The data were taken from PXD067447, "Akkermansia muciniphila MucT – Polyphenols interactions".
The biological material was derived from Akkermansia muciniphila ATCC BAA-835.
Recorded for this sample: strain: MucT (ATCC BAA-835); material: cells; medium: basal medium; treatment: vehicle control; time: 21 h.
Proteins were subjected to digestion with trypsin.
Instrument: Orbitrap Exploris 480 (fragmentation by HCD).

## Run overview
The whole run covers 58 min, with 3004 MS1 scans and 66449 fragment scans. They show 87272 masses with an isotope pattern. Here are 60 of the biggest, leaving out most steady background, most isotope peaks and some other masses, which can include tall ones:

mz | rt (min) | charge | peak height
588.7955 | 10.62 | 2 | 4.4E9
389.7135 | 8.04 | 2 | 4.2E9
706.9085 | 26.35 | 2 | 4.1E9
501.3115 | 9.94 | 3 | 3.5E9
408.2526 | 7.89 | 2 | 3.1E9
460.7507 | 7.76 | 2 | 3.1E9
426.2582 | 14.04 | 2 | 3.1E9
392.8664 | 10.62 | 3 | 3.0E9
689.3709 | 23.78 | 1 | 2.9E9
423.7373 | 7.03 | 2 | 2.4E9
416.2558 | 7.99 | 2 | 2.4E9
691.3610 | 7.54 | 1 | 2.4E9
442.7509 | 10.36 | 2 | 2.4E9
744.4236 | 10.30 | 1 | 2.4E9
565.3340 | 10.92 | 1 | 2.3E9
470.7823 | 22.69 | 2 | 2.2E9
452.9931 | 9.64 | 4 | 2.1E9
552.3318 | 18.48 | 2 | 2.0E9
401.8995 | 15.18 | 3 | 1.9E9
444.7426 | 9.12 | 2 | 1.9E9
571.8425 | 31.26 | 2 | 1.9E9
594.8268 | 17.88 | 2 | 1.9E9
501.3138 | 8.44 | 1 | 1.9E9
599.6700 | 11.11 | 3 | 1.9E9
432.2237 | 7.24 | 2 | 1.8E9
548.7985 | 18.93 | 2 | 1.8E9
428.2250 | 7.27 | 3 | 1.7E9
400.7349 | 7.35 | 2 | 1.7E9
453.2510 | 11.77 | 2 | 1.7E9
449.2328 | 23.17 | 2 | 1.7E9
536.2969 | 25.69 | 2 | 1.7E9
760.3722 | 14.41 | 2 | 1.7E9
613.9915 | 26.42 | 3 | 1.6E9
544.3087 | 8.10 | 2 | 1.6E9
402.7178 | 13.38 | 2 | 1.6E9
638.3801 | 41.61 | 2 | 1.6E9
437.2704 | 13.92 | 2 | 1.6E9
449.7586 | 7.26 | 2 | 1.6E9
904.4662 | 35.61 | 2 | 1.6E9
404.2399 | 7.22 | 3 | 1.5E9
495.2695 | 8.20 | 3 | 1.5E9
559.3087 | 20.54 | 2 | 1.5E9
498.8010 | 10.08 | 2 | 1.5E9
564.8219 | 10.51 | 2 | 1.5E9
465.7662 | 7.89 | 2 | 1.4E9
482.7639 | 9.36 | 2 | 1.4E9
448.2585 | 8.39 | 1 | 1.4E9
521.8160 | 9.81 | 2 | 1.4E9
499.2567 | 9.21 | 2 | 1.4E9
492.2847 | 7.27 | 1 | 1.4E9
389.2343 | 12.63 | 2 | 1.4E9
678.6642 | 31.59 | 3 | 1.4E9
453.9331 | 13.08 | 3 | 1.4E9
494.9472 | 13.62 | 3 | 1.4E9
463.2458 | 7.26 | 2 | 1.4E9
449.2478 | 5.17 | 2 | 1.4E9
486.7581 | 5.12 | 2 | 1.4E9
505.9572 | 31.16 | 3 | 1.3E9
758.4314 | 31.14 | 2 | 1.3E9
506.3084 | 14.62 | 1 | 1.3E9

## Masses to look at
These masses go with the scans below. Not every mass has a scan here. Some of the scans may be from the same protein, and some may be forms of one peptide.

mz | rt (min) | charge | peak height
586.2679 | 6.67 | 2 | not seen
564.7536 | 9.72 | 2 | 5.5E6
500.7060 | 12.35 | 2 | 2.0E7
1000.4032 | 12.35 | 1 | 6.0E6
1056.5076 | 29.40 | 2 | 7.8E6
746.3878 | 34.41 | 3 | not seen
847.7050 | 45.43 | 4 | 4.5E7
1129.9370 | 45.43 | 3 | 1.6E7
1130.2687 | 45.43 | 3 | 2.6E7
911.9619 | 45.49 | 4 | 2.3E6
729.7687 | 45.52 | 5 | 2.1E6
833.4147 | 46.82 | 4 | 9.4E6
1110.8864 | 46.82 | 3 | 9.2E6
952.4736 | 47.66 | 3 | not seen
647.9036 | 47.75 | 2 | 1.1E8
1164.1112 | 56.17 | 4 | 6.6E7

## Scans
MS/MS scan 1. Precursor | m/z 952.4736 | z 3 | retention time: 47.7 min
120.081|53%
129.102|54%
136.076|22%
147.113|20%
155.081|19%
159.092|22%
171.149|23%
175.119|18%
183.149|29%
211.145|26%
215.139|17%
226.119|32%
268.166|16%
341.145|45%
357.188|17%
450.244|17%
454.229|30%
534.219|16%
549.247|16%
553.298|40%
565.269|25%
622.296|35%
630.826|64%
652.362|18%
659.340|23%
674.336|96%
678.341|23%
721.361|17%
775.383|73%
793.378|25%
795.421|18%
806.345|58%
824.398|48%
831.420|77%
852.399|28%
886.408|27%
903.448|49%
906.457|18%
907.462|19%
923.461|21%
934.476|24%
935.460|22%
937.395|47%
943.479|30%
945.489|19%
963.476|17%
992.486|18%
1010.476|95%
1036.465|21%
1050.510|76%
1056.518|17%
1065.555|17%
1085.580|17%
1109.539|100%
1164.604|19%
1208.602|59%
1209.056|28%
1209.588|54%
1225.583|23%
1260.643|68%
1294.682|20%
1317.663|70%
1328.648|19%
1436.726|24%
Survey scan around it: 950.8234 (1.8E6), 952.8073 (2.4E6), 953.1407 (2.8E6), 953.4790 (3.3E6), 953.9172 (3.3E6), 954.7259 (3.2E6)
Likeliest peptide: VVSSAYADLGFDVDVGPLFQTPEETAK
Confidence: 90%
Protein: methylmalonyl-CoA mutase (Amuc_1983, B2UNS8)
Fragment matches: 120.081 -> immonium F, 129.102 -> y1-H2O, 136.076 -> immonium Y, 147.113 -> y1, 171.149 -> a2, 268.166 -> b3-H2O, 630.826 -> y11²⁺, 659.340 -> y12²⁺, 674.336 -> y6, 678.341 -> b7, 775.383 -> y7, 793.378 -> b8, 886.408 -> y8-NH3, 903.448 -> y8, 906.457 -> b9, 907.462 -> b9 M+1, 963.476 -> b10, 1050.510 -> y9, 1225.583 -> b12, 1260.643 -> y11, 1317.663 -> y12

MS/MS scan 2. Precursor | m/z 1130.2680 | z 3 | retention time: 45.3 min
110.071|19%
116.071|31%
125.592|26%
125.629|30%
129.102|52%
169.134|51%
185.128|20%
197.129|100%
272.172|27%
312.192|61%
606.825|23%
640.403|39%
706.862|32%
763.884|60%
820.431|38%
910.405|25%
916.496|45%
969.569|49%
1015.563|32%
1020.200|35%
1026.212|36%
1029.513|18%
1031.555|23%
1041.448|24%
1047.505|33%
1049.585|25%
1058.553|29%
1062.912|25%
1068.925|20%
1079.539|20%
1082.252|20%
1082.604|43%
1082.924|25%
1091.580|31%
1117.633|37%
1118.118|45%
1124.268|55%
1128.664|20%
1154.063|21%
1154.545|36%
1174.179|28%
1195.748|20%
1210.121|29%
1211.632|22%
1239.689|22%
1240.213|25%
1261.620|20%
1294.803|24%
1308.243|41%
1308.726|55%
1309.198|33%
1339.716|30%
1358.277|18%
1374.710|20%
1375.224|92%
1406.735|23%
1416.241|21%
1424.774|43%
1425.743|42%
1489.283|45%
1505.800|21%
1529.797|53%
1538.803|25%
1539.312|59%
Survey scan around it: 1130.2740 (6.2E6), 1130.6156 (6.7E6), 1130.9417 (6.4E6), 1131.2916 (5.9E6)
Likeliest peptide: MAIENDVHMIGMSSLAAGHKVLLPALVEELAK via the M+1 peak
Confidence: 60%
Protein: methylmalonyl-CoA mutase (Amuc_1983, B2UNS8), if the peptide is right
Fragment matches: 110.071 -> immonium H, 129.102 -> y1-H2O, 910.405 -> b8, 969.569 -> y9, 1041.448 -> b9, 1047.505 -> b20²⁺, 1117.633 -> y22²⁺, 1124.268 -> precursor-NH3³⁺, 1154.545 -> b10, 1174.179 -> y23²⁺, 1195.748 -> y11, 1210.121 -> b23²⁺, 1239.689 -> y24²⁺, 1294.803 -> y12, 1308.243 -> y25²⁺, 1406.735 -> y27-NH3²⁺

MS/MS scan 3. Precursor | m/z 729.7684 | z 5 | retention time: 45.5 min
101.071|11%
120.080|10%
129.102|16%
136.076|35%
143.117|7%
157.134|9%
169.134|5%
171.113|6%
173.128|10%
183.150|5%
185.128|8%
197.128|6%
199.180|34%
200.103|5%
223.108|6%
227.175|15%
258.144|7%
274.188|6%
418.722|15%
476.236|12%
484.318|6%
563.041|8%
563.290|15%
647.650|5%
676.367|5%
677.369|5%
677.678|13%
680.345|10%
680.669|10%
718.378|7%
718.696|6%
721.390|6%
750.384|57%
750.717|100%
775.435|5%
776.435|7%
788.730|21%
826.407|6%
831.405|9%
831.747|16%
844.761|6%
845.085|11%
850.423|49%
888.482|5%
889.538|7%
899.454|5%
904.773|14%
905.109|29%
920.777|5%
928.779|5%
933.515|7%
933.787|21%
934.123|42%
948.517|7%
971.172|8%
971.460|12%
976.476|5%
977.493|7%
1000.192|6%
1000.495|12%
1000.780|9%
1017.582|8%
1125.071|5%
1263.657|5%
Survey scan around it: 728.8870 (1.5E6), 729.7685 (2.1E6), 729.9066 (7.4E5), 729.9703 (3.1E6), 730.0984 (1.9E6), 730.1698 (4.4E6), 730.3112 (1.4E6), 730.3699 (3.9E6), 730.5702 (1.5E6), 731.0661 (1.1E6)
Likeliest peptide: LITGVYAQSYGQDPLVEEVRKMTDDFAERTGR
Confidence: 90%
Protein: methylmalonyl-CoA mutase (Amuc_1983, B2UNS8)
Fragment matches: 101.071 -> immonium Q, 120.080 -> immonium F, 136.076 -> immonium Y, 199.180 -> a2, 227.175 -> b2, 258.144 -> int(TGV), 418.722 -> y7²⁺, 476.236 -> y8²⁺, 484.318 -> b5, 680.345 -> y17³⁺, 750.384 -> y19³⁺, 750.717 -> y19³⁺ M+1, 788.730 -> y20³⁺, 831.405 -> y21³⁺, 831.747 -> y21³⁺ M+1, 850.423 -> y22³⁺, 904.773 -> y23³⁺, 905.109 -> y23³⁺ M+1, 933.515 -> b9, 933.787 -> y24³⁺, 934.123 -> y24³⁺ M+1, 976.476 -> y25³⁺, 1125.071 -> y19²⁺, 1263.657 -> b12-H2O

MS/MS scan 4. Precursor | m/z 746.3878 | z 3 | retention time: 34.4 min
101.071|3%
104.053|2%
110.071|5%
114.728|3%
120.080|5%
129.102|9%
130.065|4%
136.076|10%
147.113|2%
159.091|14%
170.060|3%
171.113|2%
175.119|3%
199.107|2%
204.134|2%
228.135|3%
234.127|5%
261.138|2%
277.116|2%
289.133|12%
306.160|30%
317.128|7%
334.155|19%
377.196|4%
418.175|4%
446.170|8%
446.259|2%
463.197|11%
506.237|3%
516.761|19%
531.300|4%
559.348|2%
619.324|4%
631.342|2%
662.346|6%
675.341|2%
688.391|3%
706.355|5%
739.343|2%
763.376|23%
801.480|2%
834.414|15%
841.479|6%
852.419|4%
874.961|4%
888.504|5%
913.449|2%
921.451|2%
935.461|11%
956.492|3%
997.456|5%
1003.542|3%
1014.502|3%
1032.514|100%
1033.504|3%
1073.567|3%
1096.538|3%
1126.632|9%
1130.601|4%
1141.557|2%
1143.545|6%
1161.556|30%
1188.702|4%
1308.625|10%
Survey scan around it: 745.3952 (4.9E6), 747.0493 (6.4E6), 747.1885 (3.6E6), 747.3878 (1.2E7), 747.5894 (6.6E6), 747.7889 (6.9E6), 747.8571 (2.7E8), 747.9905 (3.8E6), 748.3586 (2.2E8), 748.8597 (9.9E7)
Likeliest peptide: LITGVYAQSYGQDPLVEEVR
Confidence: 60%
Protein: methylmalonyl-CoA mutase (Amuc_1983, B2UNS8), if the peptide is right
Fragment matches: 101.071 -> immonium Q, 136.076 -> immonium Y, 175.119 -> y1, 631.342 -> y5, 841.479 -> y7, 956.492 -> y8
Another precursor seems to contribute: RFVQMYGDVVLGVQKTPDEDHEPFETAIAAIKK (5+, m/z 747.19): 147.113 -> y1, 531.300 -> b4, 662.346 -> b5, 997.456 -> b8, 1188.702 -> y11

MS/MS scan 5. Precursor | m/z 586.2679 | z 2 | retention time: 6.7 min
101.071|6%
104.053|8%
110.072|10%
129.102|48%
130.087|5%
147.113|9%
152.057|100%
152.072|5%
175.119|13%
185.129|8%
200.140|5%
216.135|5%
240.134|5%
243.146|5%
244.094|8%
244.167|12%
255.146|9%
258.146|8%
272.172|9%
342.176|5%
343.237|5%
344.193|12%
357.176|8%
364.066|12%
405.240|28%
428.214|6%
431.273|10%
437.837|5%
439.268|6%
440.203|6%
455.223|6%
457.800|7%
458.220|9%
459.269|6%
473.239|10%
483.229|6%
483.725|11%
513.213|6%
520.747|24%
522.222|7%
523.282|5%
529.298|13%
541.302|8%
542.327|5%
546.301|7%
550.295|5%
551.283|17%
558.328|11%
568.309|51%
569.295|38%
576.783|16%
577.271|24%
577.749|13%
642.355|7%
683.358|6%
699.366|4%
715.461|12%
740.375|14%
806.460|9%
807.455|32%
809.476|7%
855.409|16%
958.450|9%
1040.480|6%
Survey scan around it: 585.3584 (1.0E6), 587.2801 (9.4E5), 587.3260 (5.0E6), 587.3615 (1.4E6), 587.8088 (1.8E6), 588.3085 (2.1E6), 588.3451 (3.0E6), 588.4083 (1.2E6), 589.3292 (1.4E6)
Likeliest peptide: MGQDGHDRGAK
Confidence: 99%
Protein: methylmalonyl-CoA mutase (Amuc_1983, B2UNS8)
Fragment matches: 101.071 -> immonium Q, 104.053 -> immonium M, 110.072 -> immonium H, 129.102 -> y1-H2O, 130.087 -> y1-NH3, 147.113 -> y1, 200.140 -> y2-H2O, 258.146 -> y3-NH3, 431.273 -> y4, 483.229 -> y9-H2O²⁺, 483.725 -> y9-NH3²⁺, 513.213 -> b10²⁺, 520.747 -> y10²⁺, 546.301 -> y5, 577.749 -> precursor-NH3²⁺, 683.358 -> y6, 740.375 -> y7, 855.409 -> y8, 1040.480 -> y10

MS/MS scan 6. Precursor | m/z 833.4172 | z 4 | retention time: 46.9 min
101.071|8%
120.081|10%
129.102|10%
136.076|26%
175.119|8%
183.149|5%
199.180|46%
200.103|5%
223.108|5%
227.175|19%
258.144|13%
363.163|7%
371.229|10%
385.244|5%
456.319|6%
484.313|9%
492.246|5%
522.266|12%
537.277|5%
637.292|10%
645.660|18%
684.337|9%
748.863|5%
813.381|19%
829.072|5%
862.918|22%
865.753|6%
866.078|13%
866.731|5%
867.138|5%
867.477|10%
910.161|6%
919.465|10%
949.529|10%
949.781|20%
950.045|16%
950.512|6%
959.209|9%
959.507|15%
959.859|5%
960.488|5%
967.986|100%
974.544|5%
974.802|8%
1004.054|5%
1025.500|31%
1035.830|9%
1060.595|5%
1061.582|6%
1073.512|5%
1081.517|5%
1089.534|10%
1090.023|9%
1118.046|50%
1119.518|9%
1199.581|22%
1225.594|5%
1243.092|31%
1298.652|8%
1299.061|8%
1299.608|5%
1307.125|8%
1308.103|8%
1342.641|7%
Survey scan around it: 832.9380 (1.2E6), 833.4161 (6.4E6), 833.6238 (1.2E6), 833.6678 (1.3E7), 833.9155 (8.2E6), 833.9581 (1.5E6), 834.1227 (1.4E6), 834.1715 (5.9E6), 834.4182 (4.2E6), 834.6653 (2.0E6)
Against scan 3, this peptide measures about 314.17 Da lighter. Shared peaks include that scan's b2 and b5. Moved by the same mass, divided by the ion's charge: that scan's y19²⁺ to 967.986 (y16²⁺ here), y19³⁺ to 645.660 (y16³⁺ here), y24³⁺ to 829.072 (y21³⁺ here).
Likeliest peptide: LITGVYAQSYGQDPLVEEVRKMTDDFAER
Confidence: 99%
Protein: methylmalonyl-CoA mutase (Amuc_1983, B2UNS8)
Fragment matches: 101.071 -> immonium Q, 120.081 -> immonium F, 136.076 -> immonium Y, 175.119 -> y1, 199.180 -> a2, 200.103 -> int(AQ), 227.175 -> b2, 258.144 -> int(TGV), 371.229 -> int(ITGV), 385.244 -> b4, 456.319 -> a5, 484.313 -> b5, 522.266 -> y4, 637.292 -> y5, 645.660 -> y16³⁺, 684.337 -> y11²⁺, 748.863 -> y12²⁺, 813.381 -> y13²⁺, 829.072 -> y21³⁺, 862.918 -> y14²⁺, 919.465 -> y15²⁺, 949.781 -> y24³⁺, 967.986 -> y16²⁺, 1025.500 -> y17²⁺, 1089.534 -> y18²⁺, 1118.046 -> y19²⁺, 1199.581 -> y20²⁺, 1243.092 -> y21²⁺, 1307.125 -> y22²⁺, 1342.641 -> y23²⁺

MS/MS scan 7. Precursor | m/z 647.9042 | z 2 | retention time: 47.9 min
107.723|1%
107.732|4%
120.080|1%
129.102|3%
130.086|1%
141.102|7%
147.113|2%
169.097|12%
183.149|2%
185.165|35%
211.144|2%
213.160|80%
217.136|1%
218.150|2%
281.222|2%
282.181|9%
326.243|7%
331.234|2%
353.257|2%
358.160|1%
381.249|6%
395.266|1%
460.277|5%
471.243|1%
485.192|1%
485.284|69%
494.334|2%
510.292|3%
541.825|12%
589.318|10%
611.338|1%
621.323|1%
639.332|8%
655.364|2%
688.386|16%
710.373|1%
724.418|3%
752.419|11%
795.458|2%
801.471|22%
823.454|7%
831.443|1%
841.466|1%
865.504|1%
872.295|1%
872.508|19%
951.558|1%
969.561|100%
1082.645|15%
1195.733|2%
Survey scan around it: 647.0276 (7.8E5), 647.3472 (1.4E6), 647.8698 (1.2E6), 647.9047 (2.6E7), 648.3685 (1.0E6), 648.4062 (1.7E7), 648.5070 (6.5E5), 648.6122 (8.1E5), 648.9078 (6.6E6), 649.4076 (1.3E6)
Likeliest peptide: VLLPALVEELAK
Confidence: 99%
Protein: methylmalonyl-CoA mutase (Amuc_1983, B2UNS8)
Fragment matches: 129.102 -> y1-H2O, 130.086 -> y1-NH3, 141.102 -> int(PA-CO), 147.113 -> y1, 169.097 -> int(PA), 183.149 -> int(LP-CO), 185.165 -> a2, 211.144 -> int(LP), 213.160 -> b2, 218.150 -> y2, 282.181 -> int(LPA), 326.243 -> b3, 331.234 -> y3, 358.160 -> int(VEE), 381.249 -> int(PALV), 395.266 -> int(LLPA), 460.277 -> y4, 471.243 -> int(LVEE), 485.284 -> y9²⁺, 494.334 -> b5, 510.292 -> int(PALVE), 541.825 -> y10²⁺, 589.318 -> y5, 639.332 -> int(PALVEE), 688.386 -> y6, 801.471 -> y7, 872.508 -> y8, 951.558 -> y9-H2O, 969.561 -> y9, 1082.645 -> y10, 1195.733 -> y11

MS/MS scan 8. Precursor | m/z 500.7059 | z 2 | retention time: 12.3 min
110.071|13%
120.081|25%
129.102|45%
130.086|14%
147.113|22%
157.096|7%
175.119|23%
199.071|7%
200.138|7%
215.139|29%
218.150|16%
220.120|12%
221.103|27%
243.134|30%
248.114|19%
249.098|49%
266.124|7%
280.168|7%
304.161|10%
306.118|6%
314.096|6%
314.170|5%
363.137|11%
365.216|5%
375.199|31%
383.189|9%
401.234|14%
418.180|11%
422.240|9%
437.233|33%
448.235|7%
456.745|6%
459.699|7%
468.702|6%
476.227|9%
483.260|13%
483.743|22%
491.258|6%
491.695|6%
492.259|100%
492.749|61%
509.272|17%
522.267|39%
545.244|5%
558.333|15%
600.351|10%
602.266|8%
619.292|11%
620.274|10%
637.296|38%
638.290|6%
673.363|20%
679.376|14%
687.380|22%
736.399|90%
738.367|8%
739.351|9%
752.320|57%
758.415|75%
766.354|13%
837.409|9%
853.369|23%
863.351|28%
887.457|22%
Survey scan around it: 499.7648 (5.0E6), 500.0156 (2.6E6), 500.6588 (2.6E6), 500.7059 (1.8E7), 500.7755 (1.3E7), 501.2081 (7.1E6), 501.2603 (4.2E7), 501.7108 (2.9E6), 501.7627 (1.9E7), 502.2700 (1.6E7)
Compared with scan 6, this peptide measures about 2330.24 Da lighter. The peaks in common include that scan's y1, y4 and y5.
Likeliest peptide: M[+15.9949]TDDFAER
Confidence: 99%
Protein: methylmalonyl-CoA mutase (Amuc_1983, B2UNS8)
Fragment matches: 120.081 -> immonium F, 175.119 -> y1, 304.161 -> y2, 375.199 -> y3, 418.180 -> y7-H2O²⁺, 491.695 -> precursor-H2O²⁺, 522.267 -> y4, 620.274 -> y5-NH3, 637.296 -> y5, 752.320 -> y6, 853.369 -> y7
Another precursor seems to contribute: QHGGLSGFAK (2+, m/z 501.26): 147.113 -> y1, 218.150 -> y2, 266.124 -> b2, 365.216 -> y3, 422.240 -> y4, 509.272 -> y5, 679.376 -> y7, 736.399 -> y8

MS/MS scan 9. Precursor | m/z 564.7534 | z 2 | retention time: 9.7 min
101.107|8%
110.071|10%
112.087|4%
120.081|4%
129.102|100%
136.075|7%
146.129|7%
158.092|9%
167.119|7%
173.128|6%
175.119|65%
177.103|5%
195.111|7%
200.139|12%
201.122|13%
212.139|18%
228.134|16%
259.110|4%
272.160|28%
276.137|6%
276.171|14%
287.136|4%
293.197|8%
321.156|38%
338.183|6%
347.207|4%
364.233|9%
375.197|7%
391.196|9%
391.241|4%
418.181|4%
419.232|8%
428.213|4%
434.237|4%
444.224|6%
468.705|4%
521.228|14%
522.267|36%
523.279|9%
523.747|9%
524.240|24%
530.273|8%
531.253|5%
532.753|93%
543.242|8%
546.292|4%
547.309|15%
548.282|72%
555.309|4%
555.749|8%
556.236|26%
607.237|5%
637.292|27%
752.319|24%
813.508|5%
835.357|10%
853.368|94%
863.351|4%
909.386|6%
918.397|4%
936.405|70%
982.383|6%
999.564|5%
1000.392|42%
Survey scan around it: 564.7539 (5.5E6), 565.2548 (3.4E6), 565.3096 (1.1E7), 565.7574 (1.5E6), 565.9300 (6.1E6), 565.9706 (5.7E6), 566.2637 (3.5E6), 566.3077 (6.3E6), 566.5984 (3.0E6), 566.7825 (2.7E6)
Relative to scan 8, this peptide measures about 128.10 Da heavier. Shared peaks include that scan's y1, y3, y4, y5, y6 and y7.
Likeliest peptide: KM[+15.9949]TDDFAER
Confidence: 99%
Protein: methylmalonyl-CoA mutase (Amuc_1983, B2UNS8)
Fragment matches: 101.107 -> a1, 112.087 -> immonium R-NH3, 120.081 -> immonium F, 158.092 -> y1-NH3, 175.119 -> y1, 212.139 -> b2-CH4SO, 259.110 -> b2-NH3, 276.137 -> b2, 287.136 -> y2-NH3, 375.197 -> y3, 418.181 -> y7-H2O²⁺, 428.213 -> b4-CH4SO, 522.267 -> y4, 532.753 -> precursor-CH4SO²⁺, 543.242 -> b5-CH4SO, 555.749 -> precursor-H2O²⁺, 556.236 -> precursor-NH3²⁺, 607.237 -> b5, 637.292 -> y5, 752.319 -> y6, 835.357 -> y7-H2O, 853.368 -> y7, 936.405 -> y8-CH4SO, 982.383 -> y8-H2O, 1000.392 -> y8

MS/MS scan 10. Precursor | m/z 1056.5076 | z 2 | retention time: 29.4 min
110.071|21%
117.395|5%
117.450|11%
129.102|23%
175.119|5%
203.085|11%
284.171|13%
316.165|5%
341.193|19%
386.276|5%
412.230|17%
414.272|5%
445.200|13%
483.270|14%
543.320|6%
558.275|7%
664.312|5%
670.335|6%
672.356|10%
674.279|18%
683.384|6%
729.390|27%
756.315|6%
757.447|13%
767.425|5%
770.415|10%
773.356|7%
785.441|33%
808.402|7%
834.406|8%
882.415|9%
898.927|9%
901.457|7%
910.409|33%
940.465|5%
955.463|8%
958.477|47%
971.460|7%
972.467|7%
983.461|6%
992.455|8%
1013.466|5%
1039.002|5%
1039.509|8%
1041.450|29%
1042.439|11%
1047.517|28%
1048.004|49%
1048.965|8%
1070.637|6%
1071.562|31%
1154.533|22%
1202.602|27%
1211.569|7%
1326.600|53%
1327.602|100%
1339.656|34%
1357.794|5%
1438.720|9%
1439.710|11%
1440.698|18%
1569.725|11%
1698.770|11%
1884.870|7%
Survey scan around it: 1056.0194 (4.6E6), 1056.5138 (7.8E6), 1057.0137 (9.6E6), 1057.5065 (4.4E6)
Likeliest peptide: MAIENDVHMIGMSSLAAGHK
Confidence: 99%
Protein: methylmalonyl-CoA mutase (Amuc_1983, B2UNS8)
Fragment matches: 110.071 -> immonium H, 129.102 -> y1-H2O, 203.085 -> b2, 284.171 -> y2, 316.165 -> b3, 341.193 -> y3, 412.230 -> y4, 483.270 -> y5, 670.335 -> y13²⁺, 674.279 -> b6, 683.384 -> y7, 756.315 -> b7-NH3, 770.415 -> y8, 773.356 -> b7, 834.406 -> y16²⁺, 882.415 -> a8, 898.927 -> y17²⁺, 901.457 -> y9, 910.409 -> b8, 940.465 -> y10-H2O, 955.463 -> y18²⁺, 958.477 -> y10, 983.461 -> b19²⁺, 1041.450 -> b9, 1048.004 -> precursor-NH3²⁺, 1071.562 -> y11, 1154.533 -> b10, 1202.602 -> y12, 1211.569 -> b11, 1339.656 -> y13, 1438.720 -> y14
Another precursor seems to contribute: KVSVEELPEEYSGSMTLGR (2+, m/z 1056.02): 175.119 -> y1, 414.272 -> b4, 672.356 -> b6, 785.441 -> b7, 808.402 -> y8, 971.460 -> y9, 1326.600 -> y12

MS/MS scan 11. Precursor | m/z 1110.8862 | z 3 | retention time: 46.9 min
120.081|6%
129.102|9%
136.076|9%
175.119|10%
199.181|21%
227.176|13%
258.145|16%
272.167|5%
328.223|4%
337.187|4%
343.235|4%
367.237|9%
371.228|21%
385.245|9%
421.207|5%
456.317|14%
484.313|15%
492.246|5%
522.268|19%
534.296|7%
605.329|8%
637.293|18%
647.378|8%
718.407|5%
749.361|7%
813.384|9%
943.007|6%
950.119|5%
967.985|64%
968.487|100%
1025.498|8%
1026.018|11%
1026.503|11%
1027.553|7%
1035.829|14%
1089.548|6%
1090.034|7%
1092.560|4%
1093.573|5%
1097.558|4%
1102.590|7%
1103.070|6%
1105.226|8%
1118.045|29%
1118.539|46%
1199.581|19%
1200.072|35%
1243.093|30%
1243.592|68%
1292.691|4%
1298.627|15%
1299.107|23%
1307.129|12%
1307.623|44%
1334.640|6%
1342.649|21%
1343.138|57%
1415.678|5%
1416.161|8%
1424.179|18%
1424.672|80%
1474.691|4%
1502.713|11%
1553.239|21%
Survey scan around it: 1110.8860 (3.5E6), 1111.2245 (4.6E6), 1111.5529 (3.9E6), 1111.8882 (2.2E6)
The same neutral mass as scan 6, at another charge and at about the same time. The peaks in common include that scan's y13²⁺, y16²⁺, y17²⁺, y19²⁺, y20²⁺, y21²⁺, y22²⁺ and y23²⁺.
Likeliest peptide: LITGVYAQSYGQDPLVEEVRKMTDDFAER
Confidence: 99%
Protein: methylmalonyl-CoA mutase (Amuc_1983, B2UNS8)
Fragment matches: 120.081 -> immonium F, 136.076 -> immonium Y, 175.119 -> y1, 199.181 -> a2, 227.176 -> b2, 258.145 -> int(TGV), 328.223 -> b3, 367.237 -> b4-H2O, 371.228 -> int(ITGV), 385.245 -> b4, 421.207 -> int(TGVY), 456.317 -> a5, 484.313 -> b5, 522.268 -> y4, 637.293 -> y5, 647.378 -> b6, 718.407 -> b7, 813.384 -> y13²⁺, 967.985 -> y16²⁺, 968.487 -> y16²⁺ M+1, 1025.498 -> y17²⁺, 1118.045 -> y19²⁺, 1118.539 -> y19²⁺ M+1, 1199.581 -> y20²⁺, 1200.072 -> y20²⁺ M+1, 1243.093 -> y21²⁺, 1243.592 -> y21²⁺ M+1, 1307.129 -> y22²⁺, 1342.649 -> y23²⁺, 1424.179 -> y24²⁺

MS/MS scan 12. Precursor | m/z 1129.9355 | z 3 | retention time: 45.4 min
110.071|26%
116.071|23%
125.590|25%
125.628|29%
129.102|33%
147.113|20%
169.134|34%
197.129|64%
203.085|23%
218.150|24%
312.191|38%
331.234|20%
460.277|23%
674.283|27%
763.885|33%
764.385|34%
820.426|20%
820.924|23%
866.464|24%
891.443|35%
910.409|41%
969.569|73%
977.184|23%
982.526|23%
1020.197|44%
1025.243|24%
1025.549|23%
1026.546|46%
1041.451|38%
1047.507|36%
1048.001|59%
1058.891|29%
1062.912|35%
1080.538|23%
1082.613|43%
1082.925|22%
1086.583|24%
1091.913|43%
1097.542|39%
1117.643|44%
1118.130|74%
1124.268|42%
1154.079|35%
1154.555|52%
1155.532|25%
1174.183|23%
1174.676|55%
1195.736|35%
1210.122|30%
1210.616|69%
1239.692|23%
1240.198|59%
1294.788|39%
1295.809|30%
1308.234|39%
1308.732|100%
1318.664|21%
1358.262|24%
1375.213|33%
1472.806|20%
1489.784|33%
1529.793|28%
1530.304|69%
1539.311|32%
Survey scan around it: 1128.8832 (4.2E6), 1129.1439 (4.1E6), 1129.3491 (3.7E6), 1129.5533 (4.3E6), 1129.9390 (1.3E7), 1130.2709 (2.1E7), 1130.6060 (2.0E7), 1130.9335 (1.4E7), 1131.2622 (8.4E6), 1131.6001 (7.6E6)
Compared with scan 10, the neutral mass is about 1275.78 Da heavier. Recurring here: that scan's b2, b6, b8, b9 and b10. Shifted by that mass, divided by the ion's charge: that scan's y13²⁺ to 1308.234 (y25²⁺ here).
Likeliest peptide: MAIENDVHMIGMSSLAAGHKVLLPALVEELAK
Confidence: 90%
Protein: methylmalonyl-CoA mutase (Amuc_1983, B2UNS8)
Fragment matches: 110.071 -> immonium H, 129.102 -> y1-H2O, 147.113 -> y1, 203.085 -> b2, 218.150 -> y2, 331.234 -> y3, 460.277 -> y4, 674.283 -> b6, 910.409 -> b8, 969.569 -> y9, 1041.451 -> b9, 1047.507 -> b20²⁺, 1048.001 -> b20²⁺ M+1, 1117.643 -> y22²⁺, 1124.268 -> precursor-NH3³⁺, 1154.555 -> b10, 1174.183 -> y23²⁺, 1174.676 -> y23²⁺ M+1, 1195.736 -> y11, 1210.122 -> b23²⁺, 1210.616 -> b23²⁺ M+1, 1239.692 -> y24²⁺, 1240.198 -> y24²⁺ M+1, 1294.788 -> y12, 1308.234 -> y25²⁺, 1308.732 -> y25²⁺ M+1

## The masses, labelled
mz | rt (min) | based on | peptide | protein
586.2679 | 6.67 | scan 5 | MGQDGHDRGAK | methylmalonyl-CoA mutase (B2UNS8)
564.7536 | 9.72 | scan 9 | KM[+15.9949]TDDFAER | methylmalonyl-CoA mutase (B2UNS8)
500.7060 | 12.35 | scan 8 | M[+15.9949]TDDFAER | methylmalonyl-CoA mutase (B2UNS8)
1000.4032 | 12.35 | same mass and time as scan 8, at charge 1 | M[+15.9949]TDDFAER | methylmalonyl-CoA mutase (B2UNS8)
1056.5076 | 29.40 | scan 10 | MAIENDVHMIGMSSLAAGHK | methylmalonyl-CoA mutase (B2UNS8)
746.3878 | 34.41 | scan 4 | LITGVYAQSYGQDPLVEEVR (uncertain) | methylmalonyl-CoA mutase (B2UNS8), if the peptide is right
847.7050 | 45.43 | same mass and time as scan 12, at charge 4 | MAIENDVHMIGMSSLAAGHKVLLPALVEELAK | methylmalonyl-CoA mutase (B2UNS8)
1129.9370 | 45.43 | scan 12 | MAIENDVHMIGMSSLAAGHKVLLPALVEELAK | methylmalonyl-CoA mutase (B2UNS8)
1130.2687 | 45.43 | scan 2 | MAIENDVHMIGMSSLAAGHKVLLPALVEELAK via the M+1 peak (uncertain) | methylmalonyl-CoA mutase (B2UNS8), if the peptide is right
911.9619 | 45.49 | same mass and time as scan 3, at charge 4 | LITGVYAQSYGQDPLVEEVRKMTDDFAERTGR | methylmalonyl-CoA mutase (B2UNS8)
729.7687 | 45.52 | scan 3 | LITGVYAQSYGQDPLVEEVRKMTDDFAERTGR | methylmalonyl-CoA mutase (B2UNS8)
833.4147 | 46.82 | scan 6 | LITGVYAQSYGQDPLVEEVRKMTDDFAER | methylmalonyl-CoA mutase (B2UNS8)
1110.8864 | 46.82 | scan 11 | LITGVYAQSYGQDPLVEEVRKMTDDFAER | methylmalonyl-CoA mutase (B2UNS8)
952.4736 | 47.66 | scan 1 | VVSSAYADLGFDVDVGPLFQTPEETAK | methylmalonyl-CoA mutase (B2UNS8)
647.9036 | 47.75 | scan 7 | VLLPALVEELAK | methylmalonyl-CoA mutase (B2UNS8)
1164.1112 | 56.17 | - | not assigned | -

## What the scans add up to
- Scans 1, 3, 5, 6, 7, 8, 9, 10, 11 and 12: 9 peptides of methylmalonyl-CoA mutase (Amuc_1983, B2UNS8). These scans cover residues 551-582 and 591-660 of its 714 residues. Scans 2 and 4 may belong here too.